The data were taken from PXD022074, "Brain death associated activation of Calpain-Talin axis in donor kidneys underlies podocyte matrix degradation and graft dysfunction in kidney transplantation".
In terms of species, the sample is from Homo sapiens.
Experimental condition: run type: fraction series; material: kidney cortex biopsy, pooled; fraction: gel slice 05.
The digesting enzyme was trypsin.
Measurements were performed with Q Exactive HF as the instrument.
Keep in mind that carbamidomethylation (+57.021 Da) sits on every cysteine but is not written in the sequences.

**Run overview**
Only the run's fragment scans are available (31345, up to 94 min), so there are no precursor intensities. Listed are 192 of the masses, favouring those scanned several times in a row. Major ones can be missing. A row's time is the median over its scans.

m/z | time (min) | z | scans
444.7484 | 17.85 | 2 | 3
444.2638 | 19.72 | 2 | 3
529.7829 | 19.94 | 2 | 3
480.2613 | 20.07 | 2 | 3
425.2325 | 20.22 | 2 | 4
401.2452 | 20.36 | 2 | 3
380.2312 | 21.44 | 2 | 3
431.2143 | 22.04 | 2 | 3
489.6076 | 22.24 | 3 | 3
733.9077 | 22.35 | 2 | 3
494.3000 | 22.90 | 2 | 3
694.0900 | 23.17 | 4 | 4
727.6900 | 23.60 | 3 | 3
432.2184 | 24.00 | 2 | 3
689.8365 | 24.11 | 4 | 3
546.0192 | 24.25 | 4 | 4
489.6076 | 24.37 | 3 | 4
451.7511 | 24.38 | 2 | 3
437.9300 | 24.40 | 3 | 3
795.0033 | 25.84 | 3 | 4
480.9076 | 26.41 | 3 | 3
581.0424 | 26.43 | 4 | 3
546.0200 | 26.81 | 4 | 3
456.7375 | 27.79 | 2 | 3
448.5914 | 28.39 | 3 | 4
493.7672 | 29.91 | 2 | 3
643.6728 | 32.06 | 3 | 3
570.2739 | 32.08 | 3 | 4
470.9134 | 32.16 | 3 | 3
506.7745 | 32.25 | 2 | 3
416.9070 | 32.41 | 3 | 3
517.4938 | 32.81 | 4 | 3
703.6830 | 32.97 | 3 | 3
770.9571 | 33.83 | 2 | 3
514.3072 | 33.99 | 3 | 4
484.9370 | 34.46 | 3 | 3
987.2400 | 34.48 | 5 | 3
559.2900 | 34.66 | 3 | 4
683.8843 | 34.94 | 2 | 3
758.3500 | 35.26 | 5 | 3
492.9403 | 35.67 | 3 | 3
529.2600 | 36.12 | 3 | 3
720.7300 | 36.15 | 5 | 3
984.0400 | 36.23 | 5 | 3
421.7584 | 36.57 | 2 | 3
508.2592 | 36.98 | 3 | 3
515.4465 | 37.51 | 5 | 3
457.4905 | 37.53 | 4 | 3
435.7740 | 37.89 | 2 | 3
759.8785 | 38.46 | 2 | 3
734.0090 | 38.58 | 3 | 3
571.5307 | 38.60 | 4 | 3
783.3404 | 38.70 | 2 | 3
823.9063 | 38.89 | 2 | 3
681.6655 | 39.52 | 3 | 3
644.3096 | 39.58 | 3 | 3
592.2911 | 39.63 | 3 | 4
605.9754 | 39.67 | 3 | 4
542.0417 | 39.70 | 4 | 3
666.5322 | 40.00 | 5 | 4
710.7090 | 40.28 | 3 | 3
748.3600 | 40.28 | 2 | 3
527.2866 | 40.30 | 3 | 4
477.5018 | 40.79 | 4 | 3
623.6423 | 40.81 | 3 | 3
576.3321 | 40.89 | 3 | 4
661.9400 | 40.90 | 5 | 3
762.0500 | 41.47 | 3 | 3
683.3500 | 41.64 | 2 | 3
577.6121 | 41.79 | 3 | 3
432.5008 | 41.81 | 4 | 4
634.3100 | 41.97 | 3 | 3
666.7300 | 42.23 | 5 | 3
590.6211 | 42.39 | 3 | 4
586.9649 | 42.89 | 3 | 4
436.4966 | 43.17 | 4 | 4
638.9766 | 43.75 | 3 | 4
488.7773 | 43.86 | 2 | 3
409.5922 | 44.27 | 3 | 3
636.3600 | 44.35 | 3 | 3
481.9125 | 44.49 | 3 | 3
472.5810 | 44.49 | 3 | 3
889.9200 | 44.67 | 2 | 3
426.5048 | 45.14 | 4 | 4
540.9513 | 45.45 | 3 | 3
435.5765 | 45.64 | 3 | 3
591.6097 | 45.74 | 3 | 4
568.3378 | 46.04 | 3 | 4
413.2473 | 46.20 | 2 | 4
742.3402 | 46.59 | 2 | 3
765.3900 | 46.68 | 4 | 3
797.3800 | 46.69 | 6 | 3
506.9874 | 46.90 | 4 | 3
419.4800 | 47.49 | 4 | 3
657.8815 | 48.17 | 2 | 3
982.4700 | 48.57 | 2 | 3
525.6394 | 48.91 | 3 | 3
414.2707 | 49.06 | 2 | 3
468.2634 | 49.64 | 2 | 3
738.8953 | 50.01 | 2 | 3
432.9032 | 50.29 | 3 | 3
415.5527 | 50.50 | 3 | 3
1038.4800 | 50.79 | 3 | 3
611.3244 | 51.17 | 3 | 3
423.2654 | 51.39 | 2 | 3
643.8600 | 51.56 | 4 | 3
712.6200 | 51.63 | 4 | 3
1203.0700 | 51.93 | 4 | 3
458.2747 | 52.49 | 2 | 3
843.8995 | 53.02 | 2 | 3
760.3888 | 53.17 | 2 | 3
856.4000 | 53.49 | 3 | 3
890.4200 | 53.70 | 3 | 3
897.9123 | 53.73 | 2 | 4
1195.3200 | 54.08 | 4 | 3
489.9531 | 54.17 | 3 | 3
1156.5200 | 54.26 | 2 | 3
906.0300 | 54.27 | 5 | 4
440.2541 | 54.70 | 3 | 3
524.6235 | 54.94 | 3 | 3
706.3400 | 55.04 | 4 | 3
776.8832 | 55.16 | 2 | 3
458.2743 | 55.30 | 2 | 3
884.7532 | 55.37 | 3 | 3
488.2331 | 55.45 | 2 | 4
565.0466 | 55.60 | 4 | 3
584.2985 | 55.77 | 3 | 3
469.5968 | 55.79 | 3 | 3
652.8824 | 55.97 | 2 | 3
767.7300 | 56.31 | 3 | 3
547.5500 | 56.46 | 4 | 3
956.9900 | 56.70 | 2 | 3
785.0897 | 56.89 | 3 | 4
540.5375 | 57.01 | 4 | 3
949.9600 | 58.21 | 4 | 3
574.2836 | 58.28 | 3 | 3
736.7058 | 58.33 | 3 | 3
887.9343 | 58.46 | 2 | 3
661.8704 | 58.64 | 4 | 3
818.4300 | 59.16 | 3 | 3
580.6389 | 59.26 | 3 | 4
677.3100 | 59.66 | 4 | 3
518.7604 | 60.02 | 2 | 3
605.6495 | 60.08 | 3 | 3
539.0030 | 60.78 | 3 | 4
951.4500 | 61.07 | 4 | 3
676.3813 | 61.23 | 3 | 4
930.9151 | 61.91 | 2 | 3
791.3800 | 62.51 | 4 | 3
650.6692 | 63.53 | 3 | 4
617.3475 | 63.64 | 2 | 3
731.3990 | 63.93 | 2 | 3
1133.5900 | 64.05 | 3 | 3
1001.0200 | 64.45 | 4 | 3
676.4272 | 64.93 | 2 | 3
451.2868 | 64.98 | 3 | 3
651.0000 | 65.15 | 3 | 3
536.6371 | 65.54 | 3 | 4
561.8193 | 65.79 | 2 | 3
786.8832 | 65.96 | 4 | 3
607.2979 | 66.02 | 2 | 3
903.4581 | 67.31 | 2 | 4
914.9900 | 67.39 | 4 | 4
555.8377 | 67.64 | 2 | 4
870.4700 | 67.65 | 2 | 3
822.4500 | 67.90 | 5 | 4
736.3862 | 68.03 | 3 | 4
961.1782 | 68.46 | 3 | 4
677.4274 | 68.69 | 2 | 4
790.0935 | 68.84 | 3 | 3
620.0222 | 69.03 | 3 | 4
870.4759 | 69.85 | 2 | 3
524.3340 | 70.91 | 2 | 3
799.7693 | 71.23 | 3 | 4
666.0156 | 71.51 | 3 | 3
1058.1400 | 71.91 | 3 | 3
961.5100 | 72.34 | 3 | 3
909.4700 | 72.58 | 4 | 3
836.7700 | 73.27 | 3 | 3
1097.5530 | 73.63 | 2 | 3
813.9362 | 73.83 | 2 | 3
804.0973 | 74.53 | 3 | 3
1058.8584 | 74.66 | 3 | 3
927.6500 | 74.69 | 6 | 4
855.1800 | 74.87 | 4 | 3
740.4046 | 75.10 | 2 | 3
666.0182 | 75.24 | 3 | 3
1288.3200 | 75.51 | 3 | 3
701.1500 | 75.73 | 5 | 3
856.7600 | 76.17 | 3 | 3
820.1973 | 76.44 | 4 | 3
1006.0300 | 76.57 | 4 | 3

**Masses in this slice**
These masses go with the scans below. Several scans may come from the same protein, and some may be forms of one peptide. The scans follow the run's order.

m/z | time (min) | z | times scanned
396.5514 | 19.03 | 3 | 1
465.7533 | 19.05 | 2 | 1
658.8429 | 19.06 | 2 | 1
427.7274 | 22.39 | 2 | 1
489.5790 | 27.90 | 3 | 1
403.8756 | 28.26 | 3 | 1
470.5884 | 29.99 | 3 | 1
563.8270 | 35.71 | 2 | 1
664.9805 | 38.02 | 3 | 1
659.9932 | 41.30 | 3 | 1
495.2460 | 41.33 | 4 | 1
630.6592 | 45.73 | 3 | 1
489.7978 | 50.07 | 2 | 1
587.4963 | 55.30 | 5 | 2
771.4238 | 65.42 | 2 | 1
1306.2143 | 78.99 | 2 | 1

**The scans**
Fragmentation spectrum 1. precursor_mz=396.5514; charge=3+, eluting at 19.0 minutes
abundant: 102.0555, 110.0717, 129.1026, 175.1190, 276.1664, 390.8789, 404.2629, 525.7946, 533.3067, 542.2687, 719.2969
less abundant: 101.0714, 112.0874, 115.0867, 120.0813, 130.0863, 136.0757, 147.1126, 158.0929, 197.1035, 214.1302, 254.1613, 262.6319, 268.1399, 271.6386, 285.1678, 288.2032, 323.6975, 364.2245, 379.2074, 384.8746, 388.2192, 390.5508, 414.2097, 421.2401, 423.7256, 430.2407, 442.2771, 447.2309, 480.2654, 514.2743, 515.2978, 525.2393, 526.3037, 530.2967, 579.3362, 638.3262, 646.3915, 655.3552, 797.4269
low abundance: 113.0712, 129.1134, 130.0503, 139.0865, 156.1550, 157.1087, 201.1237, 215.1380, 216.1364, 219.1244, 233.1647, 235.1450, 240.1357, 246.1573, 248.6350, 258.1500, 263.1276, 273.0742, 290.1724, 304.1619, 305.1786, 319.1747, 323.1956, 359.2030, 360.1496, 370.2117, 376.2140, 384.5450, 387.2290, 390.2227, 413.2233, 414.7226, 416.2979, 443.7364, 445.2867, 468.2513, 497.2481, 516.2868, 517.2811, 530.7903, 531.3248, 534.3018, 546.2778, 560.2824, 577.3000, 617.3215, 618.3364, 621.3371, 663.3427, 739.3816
Annotated peaks: 175.12 [y1 +R] | 276.17 [y2 +T] | 404.26 [y3 +K] | 533.31 [y4 +E] | 646.39 [y5 +L] | 323.70 [y5++] | 388.22 [y6++ +E] | 530.30 [y8++ +RQ] | 285.17 [b2 +QR] | 413.22 [b3 +Q] | 542.27 [b4 +E] | 271.64 [b4++] | 655.36 [b5 +L] | 157.11 [y1-H2O] | 158.09 [y1-NH3] | 387.23 [y3-NH3] | 515.30 [y4-H2O] | 258.15 [y4-H2O++] | 443.74 [y7-NH3++] | 268.14 [b2-NH3] | 525.24 [b4-NH3] | 262.63 [b4-H2O++] | 263.13 [b4-NH3++] | 638.33 [b5-NH3] | 319.17 [b5-H2O++] | 101.07 [a1] | 514.27 [a4] | 390.55 [prec-H2O+++] | 390.88 [prec-NH3+++] | 414.21 [RQE internal] | 102.06 [imm. E] | 112.09 [imm. R-NH3] | 129.11 [imm. R]
Potential peptides:
  QRQELEKTR 90%
Source protein: Myosin-9 (MYH9, P35579)

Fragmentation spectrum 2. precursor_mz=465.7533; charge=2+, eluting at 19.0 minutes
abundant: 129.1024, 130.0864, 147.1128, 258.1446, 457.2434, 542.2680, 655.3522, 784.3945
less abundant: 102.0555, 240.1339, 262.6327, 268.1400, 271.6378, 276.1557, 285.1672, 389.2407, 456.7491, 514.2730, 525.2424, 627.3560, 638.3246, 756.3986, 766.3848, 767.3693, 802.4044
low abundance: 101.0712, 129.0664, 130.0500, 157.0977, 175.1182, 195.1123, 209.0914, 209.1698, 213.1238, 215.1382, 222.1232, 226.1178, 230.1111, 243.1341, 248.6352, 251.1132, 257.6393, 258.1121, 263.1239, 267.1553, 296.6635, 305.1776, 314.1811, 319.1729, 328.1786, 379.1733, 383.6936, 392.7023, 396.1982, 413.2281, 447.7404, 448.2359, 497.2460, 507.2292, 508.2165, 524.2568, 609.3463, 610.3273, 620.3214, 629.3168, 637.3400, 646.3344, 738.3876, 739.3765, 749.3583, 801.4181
Compared with scan 1, this peptide measures about 257.14 Da lighter. Recurring here: that scan's b2, b3, b4, b4++ and b5. Shifted by that mass: that scan's y5 to 389.24 (y3 here).
Annotated peaks: 147.11 [y1 +K] | 276.16 [y2 +E] | 389.24 [y3 +L] | 646.33 [y5 +QE] | 285.17 [b2 +QR] | 413.23 [b3 +Q] | 542.27 [b4 +E] | 271.64 [b4++] | 655.35 [b5 +L] | 328.18 [b5++] | 784.39 [b6 +E] | 392.70 [b6++] | 129.10 [y1-H2O] | 130.09 [y1-NH3] | 258.14 [y2-H2O] | 629.32 [y5-NH3] | 267.16 [b2-H2O] | 268.14 [b2-NH3] | 396.20 [b3-NH3] | 524.26 [b4-H2O] | 525.24 [b4-NH3] | 262.63 [b4-H2O++] | 263.12 [b4-NH3++] | 637.34 [b5-H2O] | 638.32 [b5-NH3] | 319.17 [b5-H2O++] | 766.38 [b6-H2O] | 767.37 [b6-NH3] | 383.69 [b6-H2O++] | 101.07 [a1] | 514.27 [a4] | 627.36 [a5] | 756.40 [a6] | 456.75 [prec-H2O++] | 457.24 [prec-NH3++] | 215.14 [EL-CO internal] | 243.13 [EL internal] | 102.06 [imm. E]
Potential peptides:
  QRQELEK 98%
Source protein: Myosin-9 (MYH9, P35579)

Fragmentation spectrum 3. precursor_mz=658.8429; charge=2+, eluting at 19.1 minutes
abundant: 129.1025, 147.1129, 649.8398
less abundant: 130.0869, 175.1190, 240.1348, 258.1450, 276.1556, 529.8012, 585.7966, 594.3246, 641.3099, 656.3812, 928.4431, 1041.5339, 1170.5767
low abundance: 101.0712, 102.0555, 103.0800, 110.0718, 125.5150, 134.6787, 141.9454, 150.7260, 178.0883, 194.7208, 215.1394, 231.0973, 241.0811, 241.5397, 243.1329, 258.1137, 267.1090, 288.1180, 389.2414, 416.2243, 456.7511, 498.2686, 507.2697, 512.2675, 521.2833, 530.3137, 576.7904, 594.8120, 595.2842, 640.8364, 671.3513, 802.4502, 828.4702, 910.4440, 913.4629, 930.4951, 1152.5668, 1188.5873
Against scan 2, this peptide measures about 386.18 Da heavier. Recurring here: that scan's y1, y2 and y3. Moved by the same mass, divided by the ion's charge: that scan's b2 to 671.35 (b5 here), b4 to 928.44 (b7 here), b5 to 1041.53 (b8 here), b6 to 1170.58 (b9 here), b6++ to 585.80 (b9++ here).
Annotated peaks: 147.11 [y1 +K] | 276.16 [y2 +E] | 389.24 [y3 +L] | 802.45 [y6 +RQE] | 930.50 [y7 +Q] | 529.80 [y8++ +K] | 594.32 [y9++ +E] | 671.35 [b5] | 928.44 [b7 +QE] | 1041.53 [b8 +L] | 1170.58 [b9 +E] | 585.80 [b9++] | 129.10 [y1-H2O] | 130.09 [y1-NH3] | 258.15 [y2-H2O] | 913.46 [y7-NH3] | 456.75 [y7-H2O++] | 521.28 [y8-NH3++] | 241.08 [b2-H2O] | 910.44 [b7-H2O] | 512.27 [b8-H2O++] | 1152.57 [b9-H2O] | 576.79 [b9-H2O++] | 102.06 [a1] | 231.10 [a2] | 649.84 [prec-H2O++] | 215.14 [EL-CO internal] | 243.13 [EL internal] | 101.07 [imm. Q]
Potential peptides:
  EEKQRQELEK 99%
Source protein: Myosin-9 (MYH9, P35579)

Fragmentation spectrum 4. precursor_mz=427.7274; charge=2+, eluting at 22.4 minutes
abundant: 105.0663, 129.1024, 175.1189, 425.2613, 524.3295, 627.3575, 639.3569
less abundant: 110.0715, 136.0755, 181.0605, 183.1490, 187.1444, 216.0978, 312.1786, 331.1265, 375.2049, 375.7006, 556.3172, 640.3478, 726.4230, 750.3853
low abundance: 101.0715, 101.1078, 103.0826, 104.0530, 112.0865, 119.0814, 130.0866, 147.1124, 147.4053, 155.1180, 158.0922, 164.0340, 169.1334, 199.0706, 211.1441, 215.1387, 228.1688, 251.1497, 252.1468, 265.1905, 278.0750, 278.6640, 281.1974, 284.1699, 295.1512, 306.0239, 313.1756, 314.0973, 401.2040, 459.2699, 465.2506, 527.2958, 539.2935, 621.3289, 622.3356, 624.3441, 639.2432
Annotated peaks: 175.12 [y1 +R] | 312.18 [y2 +H] | 425.26 [y3 +L] | 524.33 [y4 +V] | 639.36 [y5 +D] | 216.10 [b2 +SQ] | 331.13 [b3 +D] | 158.09 [y1-NH3] | 295.15 [y2-NH3] | 622.34 [y5-NH3] | 750.39 [y6-NH3] | 375.20 [y6-H2O++] | 375.70 [y6-NH3++] | 199.07 [b2-NH3] | 314.10 [b3-NH3] | 251.15 [LH internal] | 101.07 [imm. Q] | 110.07 [imm. H] | 112.09 [imm. R-NH3]
Potential peptides:
  SQDVLHR 99%
Source protein: Protein MON2 homolog (MON2, Q7Z3U7)

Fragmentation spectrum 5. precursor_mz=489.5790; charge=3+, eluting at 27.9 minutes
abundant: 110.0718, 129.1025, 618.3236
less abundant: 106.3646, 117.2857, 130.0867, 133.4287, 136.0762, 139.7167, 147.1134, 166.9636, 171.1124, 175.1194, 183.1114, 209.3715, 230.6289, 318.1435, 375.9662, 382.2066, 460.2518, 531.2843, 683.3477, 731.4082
Annotated peaks: 175.12 [y1 +R] | 460.25 [y4 +PTS] | 230.63 [y4++] | 531.28 [y5 +A] | 618.32 [y6 +S] | 731.41 [y7 +L] | 683.35 [y13++] | 171.11 [a2] | 110.07 [imm. H]
Potential peptides:
  TPEEAHALSAPTSR 90%
Source protein: Multidrug and toxin extrusion protein 2 (SLC47A2, Q86VL8)

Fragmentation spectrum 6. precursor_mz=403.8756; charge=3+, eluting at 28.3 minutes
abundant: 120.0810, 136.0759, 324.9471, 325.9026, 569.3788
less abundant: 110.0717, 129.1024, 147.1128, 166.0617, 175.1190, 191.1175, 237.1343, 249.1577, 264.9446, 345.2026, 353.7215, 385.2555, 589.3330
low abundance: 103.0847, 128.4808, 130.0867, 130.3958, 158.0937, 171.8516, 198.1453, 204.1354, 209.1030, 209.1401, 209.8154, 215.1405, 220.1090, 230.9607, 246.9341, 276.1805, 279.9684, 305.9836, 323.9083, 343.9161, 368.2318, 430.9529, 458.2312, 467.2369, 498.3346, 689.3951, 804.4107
Annotated peaks: 147.11 [y1 +K] | 204.14 [y2 +G] | 689.40 [y6] | 345.20 [y6++] | 804.41 [y7 +D] | 467.24 [y8++ +E] | 129.10 [y1-H2O] | 130.09 [y1-NH3] | 458.23 [y8-H2O++] | 249.16 [a2] | 136.08 [imm. Y]
Potential peptides:
  YIEDERLSGK 99%
Source protein: Protein MON2 homolog (MON2, Q7Z3U7)

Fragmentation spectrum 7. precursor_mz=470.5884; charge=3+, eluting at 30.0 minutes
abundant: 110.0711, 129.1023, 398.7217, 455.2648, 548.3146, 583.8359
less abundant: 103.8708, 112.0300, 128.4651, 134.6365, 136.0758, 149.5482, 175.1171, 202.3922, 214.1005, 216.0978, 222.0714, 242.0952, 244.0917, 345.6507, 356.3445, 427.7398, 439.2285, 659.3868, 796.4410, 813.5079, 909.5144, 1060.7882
Annotated peaks: 175.12 [y1 +R] | 659.39 [y5] | 796.44 [y6 +H] | 398.72 [y6++] | 909.51 [y7 +L] | 455.26 [y7++] | 548.31 [y9++ +SV] | 583.84 [y10++ +A] | 244.09 [b2 +NE] | 216.10 [a2] | 110.07 [imm. H]
Potential peptides:
  NEASVLHNLKER 99%
Source protein: Myosin-9 (MYH9, P35579)

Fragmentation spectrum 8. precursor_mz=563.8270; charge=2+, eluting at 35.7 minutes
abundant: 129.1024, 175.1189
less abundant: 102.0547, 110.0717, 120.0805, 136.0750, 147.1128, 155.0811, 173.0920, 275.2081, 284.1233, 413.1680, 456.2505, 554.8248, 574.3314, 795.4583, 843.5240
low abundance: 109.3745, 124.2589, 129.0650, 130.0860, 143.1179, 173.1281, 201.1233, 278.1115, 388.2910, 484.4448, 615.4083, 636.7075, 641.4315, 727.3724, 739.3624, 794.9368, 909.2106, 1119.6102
Annotated peaks: 147.11 [y1 +K] | 275.21 [y2 +K] | 388.29 [y3 +L] | 843.52 [y7] | 284.12 [b2 +[Delta:H(2)C(2)]-EQ] | 413.17 [b3 +E] | 739.36 [b6 +VNI] | 129.10 [y1-H2O] | 130.09 [y1-NH3] | 554.82 [prec-H2O++] | 102.05 [imm. E]
Potential peptides:
  [Delta:H(2)C(2)]-EQEVNILKK 90%
Source protein: Myosin-9 (MYH9, P35579)

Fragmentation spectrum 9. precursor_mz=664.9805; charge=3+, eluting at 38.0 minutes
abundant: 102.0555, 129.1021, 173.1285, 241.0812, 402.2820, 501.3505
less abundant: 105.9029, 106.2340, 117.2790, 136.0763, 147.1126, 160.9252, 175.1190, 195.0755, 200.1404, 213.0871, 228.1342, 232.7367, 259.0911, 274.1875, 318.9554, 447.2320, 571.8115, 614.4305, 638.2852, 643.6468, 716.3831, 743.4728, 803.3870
Annotated peaks: 175.12 [y1 +R] | 274.19 [y2 +V] | 402.28 [y3 +K] | 501.35 [y4 +V] | 614.43 [y5 +L] | 743.47 [y6 +E] | 241.08 [b2 +[Gln->pyro-Glu]-QE] | 213.09 [a2] | 643.65 [prec-CH4SO+++] | 102.06 [imm. E]
Potential peptides:
  [Gln->pyro-Glu]-QEEEM[Oxidation]M[Oxidation]AKEEELVKVR 90%
Source protein: Myosin-9 (MYH9, P35579)

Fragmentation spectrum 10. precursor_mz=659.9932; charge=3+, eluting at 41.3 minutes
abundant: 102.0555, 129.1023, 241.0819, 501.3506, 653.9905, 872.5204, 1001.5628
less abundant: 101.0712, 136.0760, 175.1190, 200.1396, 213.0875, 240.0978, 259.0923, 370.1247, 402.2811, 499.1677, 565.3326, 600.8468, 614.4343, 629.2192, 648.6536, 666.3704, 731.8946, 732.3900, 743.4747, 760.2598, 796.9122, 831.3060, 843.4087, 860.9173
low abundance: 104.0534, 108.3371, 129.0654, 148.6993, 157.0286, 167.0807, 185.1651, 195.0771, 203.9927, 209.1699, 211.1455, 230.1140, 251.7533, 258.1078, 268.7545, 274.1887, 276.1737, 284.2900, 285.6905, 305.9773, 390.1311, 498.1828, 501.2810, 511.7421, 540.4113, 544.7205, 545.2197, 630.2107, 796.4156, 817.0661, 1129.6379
Compared with scan 9, this peptide measures about 14.96 Da lighter. The peaks in common include that scan's y1, y2, y3, y4, y5 and y6.
Annotated peaks: 175.12 [y1 +R] | 274.19 [y2 +V] | 402.28 [y3 +K] | 501.35 [y4 +V] | 614.43 [y5 +L] | 743.47 [y6 +E] | 872.52 [y7 +E] | 1001.56 [y8 +E] | 501.28 [y8++] | 565.33 [y9++ +K] | 600.85 [y10++ +A] | 666.37 [y11++ +M] | 731.89 [y12++ +M] | 796.42 [y13++ +E] | 258.11 [b2 +QE] | 240.10 [b2-H2O] | 241.08 [b2-NH3] | 370.12 [b3-NH3] | 498.18 [b4-H2O] | 499.17 [b4-NH3] | 629.22 [b5-H2O] | 630.21 [b5-NH3] | 760.26 [b6-H2O] | 831.31 [b7-H2O] | 544.72 [b9-H2O++] | 545.22 [b9-NH3++] | 101.07 [a1] | 230.11 [a2] | 653.99 [prec-H2O+++] | 200.14 [AK internal] | 259.09 [EE internal] | 390.13 [EEM internal] | 102.06 [imm. E] | 104.05 [imm. M] | 732.39 [y12++ 13C] | 796.91 [y13++ 13C]
Potential peptides:
  QEEEMMAKEEELVKVR 99%
Source protein: Myosin-9 (MYH9, P35579)

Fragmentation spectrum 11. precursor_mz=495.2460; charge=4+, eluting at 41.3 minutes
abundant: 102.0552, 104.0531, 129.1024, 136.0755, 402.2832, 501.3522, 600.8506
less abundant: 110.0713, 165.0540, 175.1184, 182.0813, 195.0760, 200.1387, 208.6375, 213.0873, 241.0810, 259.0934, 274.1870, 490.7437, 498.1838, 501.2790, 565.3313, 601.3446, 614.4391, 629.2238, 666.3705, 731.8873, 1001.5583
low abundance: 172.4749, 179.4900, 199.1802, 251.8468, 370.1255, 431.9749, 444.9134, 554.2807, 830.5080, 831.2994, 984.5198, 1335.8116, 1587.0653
The same neutral mass as scan 10, at another charge and at about the same time. The peaks in common include scan 10's y4, y5, y8, y8++, y9++, y10++, y11++ and y12++.
Annotated peaks: 175.12 [y1 +R] | 274.19 [y2 +V] | 402.28 [y3 +K] | 501.35 [y4 +V] | 614.44 [y5 +L] | 1001.56 [y8 +EEE] | 501.28 [y8++] | 565.33 [y9++ +K] | 600.85 [y10++ +A] | 666.37 [y11++ +M] | 731.89 [y12++ +M] | 984.52 [y8-NH3] | 241.08 [b2-NH3] | 370.13 [b3-NH3] | 498.18 [b4-H2O] | 629.22 [b5-H2O] | 831.30 [b7-H2O] | 490.74 [prec-H2O++++] | 200.14 [AK internal] | 259.09 [EE internal] | 102.06 [imm. E] | 104.05 [imm. M]
Potential peptides:
  QEEEMMAKEEELVKVR 99%
Source protein: Myosin-9 (MYH9, P35579)

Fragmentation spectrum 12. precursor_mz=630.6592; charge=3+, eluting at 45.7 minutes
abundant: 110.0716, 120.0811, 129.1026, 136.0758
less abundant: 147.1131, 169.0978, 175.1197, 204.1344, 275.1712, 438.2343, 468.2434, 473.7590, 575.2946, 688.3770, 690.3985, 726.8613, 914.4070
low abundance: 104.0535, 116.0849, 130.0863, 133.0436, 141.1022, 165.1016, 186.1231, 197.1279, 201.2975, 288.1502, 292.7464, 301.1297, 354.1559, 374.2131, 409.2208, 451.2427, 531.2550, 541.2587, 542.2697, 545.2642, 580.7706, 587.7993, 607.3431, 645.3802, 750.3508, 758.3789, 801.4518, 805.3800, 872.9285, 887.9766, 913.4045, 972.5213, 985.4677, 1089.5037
Annotated peaks: 147.11 [y1 +K] | 204.13 [y2 +G] | 275.17 [y3 +A] | 438.23 [y4 +Y] | 575.29 [y5 +H] | 288.15 [y5++] | 688.38 [y6 +I] | 801.45 [y7 +I] | 468.24 [b4] | 1089.50 [b9] | 726.86 [b12++ +IIH] | 129.10 [y1-H2O] | 130.09 [y1-NH3] | 186.12 [y2-H2O] | 197.13 [a2] | 301.13 [HY internal] | 110.07 [imm. H] | 120.08 [imm. F] | 133.04 [imm. C(cam)] | 136.08 [imm. Y]
Potential peptides:
  [Gln->pyro-Glu]-QLKDKADFCIIHYAGK 99%
Source protein: Myosin-9 (MYH9, P35579) (or a close relative)

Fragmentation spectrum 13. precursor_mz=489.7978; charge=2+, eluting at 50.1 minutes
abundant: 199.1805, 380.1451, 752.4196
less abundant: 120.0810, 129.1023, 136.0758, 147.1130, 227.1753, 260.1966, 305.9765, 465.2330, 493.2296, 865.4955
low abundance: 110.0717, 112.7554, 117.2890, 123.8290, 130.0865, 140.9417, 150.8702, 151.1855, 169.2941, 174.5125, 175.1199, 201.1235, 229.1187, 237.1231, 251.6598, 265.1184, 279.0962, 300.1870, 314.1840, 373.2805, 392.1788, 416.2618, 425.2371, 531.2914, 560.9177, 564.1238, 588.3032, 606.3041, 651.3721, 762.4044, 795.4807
Annotated peaks: 147.11 [y1 +K] | 260.20 [y2 +I] | 373.28 [y3 +L] | 651.37 [y5 +YD] | 752.42 [y6 +T] | 865.50 [y7 +I] | 227.18 [b2 +II] | 129.10 [y1-H2O] | 130.09 [y1-NH3] | 588.30 [b5-H2O] | 199.18 [a2] | 201.12 [DL-CO internal] | 229.12 [DL internal] | 237.12 [TY-CO internal] | 265.12 [TY internal] | 279.10 [YD internal] | 380.15 [TYD internal] | 392.18 [YDL internal] | 493.23 [ITYD internal] | 136.08 [imm. Y]
Potential peptides:
  IITYDLIK 99%
Source protein: Long-chain fatty acid transport protein 2 (SLC27A2, O14975)

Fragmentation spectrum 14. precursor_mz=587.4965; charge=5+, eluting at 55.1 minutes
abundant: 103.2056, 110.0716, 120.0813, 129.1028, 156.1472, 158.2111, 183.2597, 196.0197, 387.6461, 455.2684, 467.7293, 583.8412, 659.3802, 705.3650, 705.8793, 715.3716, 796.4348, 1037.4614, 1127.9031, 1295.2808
Compared with scan 7, this peptide measures about 1523.70 Da heavier. The peaks in common include that scan's y5, y6, y7++ and y10++.
Annotated peaks: 659.38 [y5] | 796.43 [y6 +H] | 455.27 [y7++ +L] | 583.84 [y10++ +ASV] | 705.37 [y12++ +NE] | 1037.46 [b9] | 110.07 [imm. H] | 120.08 [imm. F]
Potential peptides:
  FSKVEDMAELTCLNEASVLHNLKER 90%
Source protein: Myosin-9 (MYH9, P35579)

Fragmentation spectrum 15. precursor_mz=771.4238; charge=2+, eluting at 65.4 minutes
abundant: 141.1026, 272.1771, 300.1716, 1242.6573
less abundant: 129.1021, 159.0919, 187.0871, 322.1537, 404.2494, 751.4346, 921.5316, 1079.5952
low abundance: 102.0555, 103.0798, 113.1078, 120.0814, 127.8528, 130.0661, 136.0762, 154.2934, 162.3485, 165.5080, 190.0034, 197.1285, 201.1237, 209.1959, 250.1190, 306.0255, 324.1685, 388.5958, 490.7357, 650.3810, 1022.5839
Annotated peaks: 404.25 [y4] | 650.38 [y6 +FV] | 751.43 [y7 +T] | 921.53 [y9 +GL] | 1022.58 [y10 +T] | 1079.60 [y11 +G] | 1242.66 [y12 +Y] | 300.17 [b2 +IW] | 129.10 [y1-H2O] | 272.18 [a2] | 120.08 [imm. F] | 136.08 [imm. Y] | 159.09 [imm. W]
Potential peptides:
  IWYGTGLTFVSGLK 99%
Source protein: Long-chain fatty acid transport protein 2 (SLC27A2, O14975)

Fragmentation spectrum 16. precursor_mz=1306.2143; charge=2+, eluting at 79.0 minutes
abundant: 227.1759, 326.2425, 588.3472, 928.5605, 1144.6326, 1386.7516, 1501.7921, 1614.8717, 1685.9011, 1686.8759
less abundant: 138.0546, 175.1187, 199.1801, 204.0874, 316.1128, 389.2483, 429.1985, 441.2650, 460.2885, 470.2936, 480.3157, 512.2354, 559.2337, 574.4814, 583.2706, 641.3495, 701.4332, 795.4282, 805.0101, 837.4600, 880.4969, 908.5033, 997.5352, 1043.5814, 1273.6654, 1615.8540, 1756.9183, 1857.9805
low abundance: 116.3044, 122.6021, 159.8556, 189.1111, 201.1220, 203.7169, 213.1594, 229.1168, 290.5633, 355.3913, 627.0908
Annotated peaks: 175.12 [y1 +R] | 389.25 [y3 +TI] | 460.29 [y4 +A] | 588.35 [y5 +Q] | 701.43 [y6 +I] | 928.56 [y8 +NL] | 1043.58 [y9 +D] | 1144.63 [y10 +T] | 1273.67 [y11 +E] | 1386.75 [y12 +L] | 1501.79 [y13 +D] | 1614.87 [y14 +I] | 1685.90 [y15 +A] | 1756.92 [y16 +A] | 1857.98 [y17 +T] | 227.18 [b2 +IL] | 326.24 [b3 +V] | 837.46 [b8-H2O] | 908.50 [b9-H2O] | 199.18 [a2] | 201.12 [LD-CO internal] | 213.16 [LV internal] | 229.12 [LD internal] | 316.11 [DEA internal] | 429.20 [LDEA internal]
Potential peptides:
  ILVLDEATAAIDLETDNLIQATIR 99%
Source protein: ATP-binding cassette sub-family C member 3 (ABCC3, O15438)

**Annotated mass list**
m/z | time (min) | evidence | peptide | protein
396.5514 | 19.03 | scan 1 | QRQELEKTR | MYH9
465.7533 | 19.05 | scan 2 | QRQELEK | MYH9
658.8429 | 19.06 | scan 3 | EEKQRQELEK | MYH9
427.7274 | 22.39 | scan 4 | SQDVLHR | MON2
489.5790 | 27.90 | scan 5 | TPEEAHALSAPTSR | SLC47A2
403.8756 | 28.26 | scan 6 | YIEDERLSGK | MON2
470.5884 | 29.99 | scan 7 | NEASVLHNLKER | MYH9
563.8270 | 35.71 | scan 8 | [Delta:H(2)C(2)]-EQEVNILKK | MYH9
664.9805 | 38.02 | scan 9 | [Gln->pyro-Glu]-QEEEM[Oxidation]M[Oxidation]AKEEELVKVR | MYH9
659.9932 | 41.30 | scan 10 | QEEEMMAKEEELVKVR | MYH9
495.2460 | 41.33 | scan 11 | QEEEMMAKEEELVKVR | MYH9
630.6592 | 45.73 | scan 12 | [Gln->pyro-Glu]-QLKDKADFCIIHYAGK | MYH9 (or a close relative)
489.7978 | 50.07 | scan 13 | IITYDLIK | SLC27A2
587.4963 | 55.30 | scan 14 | FSKVEDMAELTCLNEASVLHNLKER | MYH9
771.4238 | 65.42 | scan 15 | IWYGTGLTFVSGLK | SLC27A2
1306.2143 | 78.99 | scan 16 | ILVLDEATAAIDLETDNLIQATIR | ABCC3

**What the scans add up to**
- Scans 1, 2, 3, 7, 8, 9, 10, 11, 12 and 14: 8 peptides of Myosin-9 (MYH9, P35579). These scans cover residues 80-104, 561-576, 843-858, 1039-1050 and 1166-1174 of its 1960 residues. 1 of the peptides could also come from a close relative.
- Scans 4 and 6: 2 peptides of Protein MON2 homolog (MON2, Q7Z3U7). These scans cover residues 1615-1631 of its 1717 residues.
- Scans 13 and 15: 2 peptides of Long-chain fatty acid transport protein 2 (SLC27A2, O14975). These scans cover residues 242-255 and 391-398 of its 620 residues.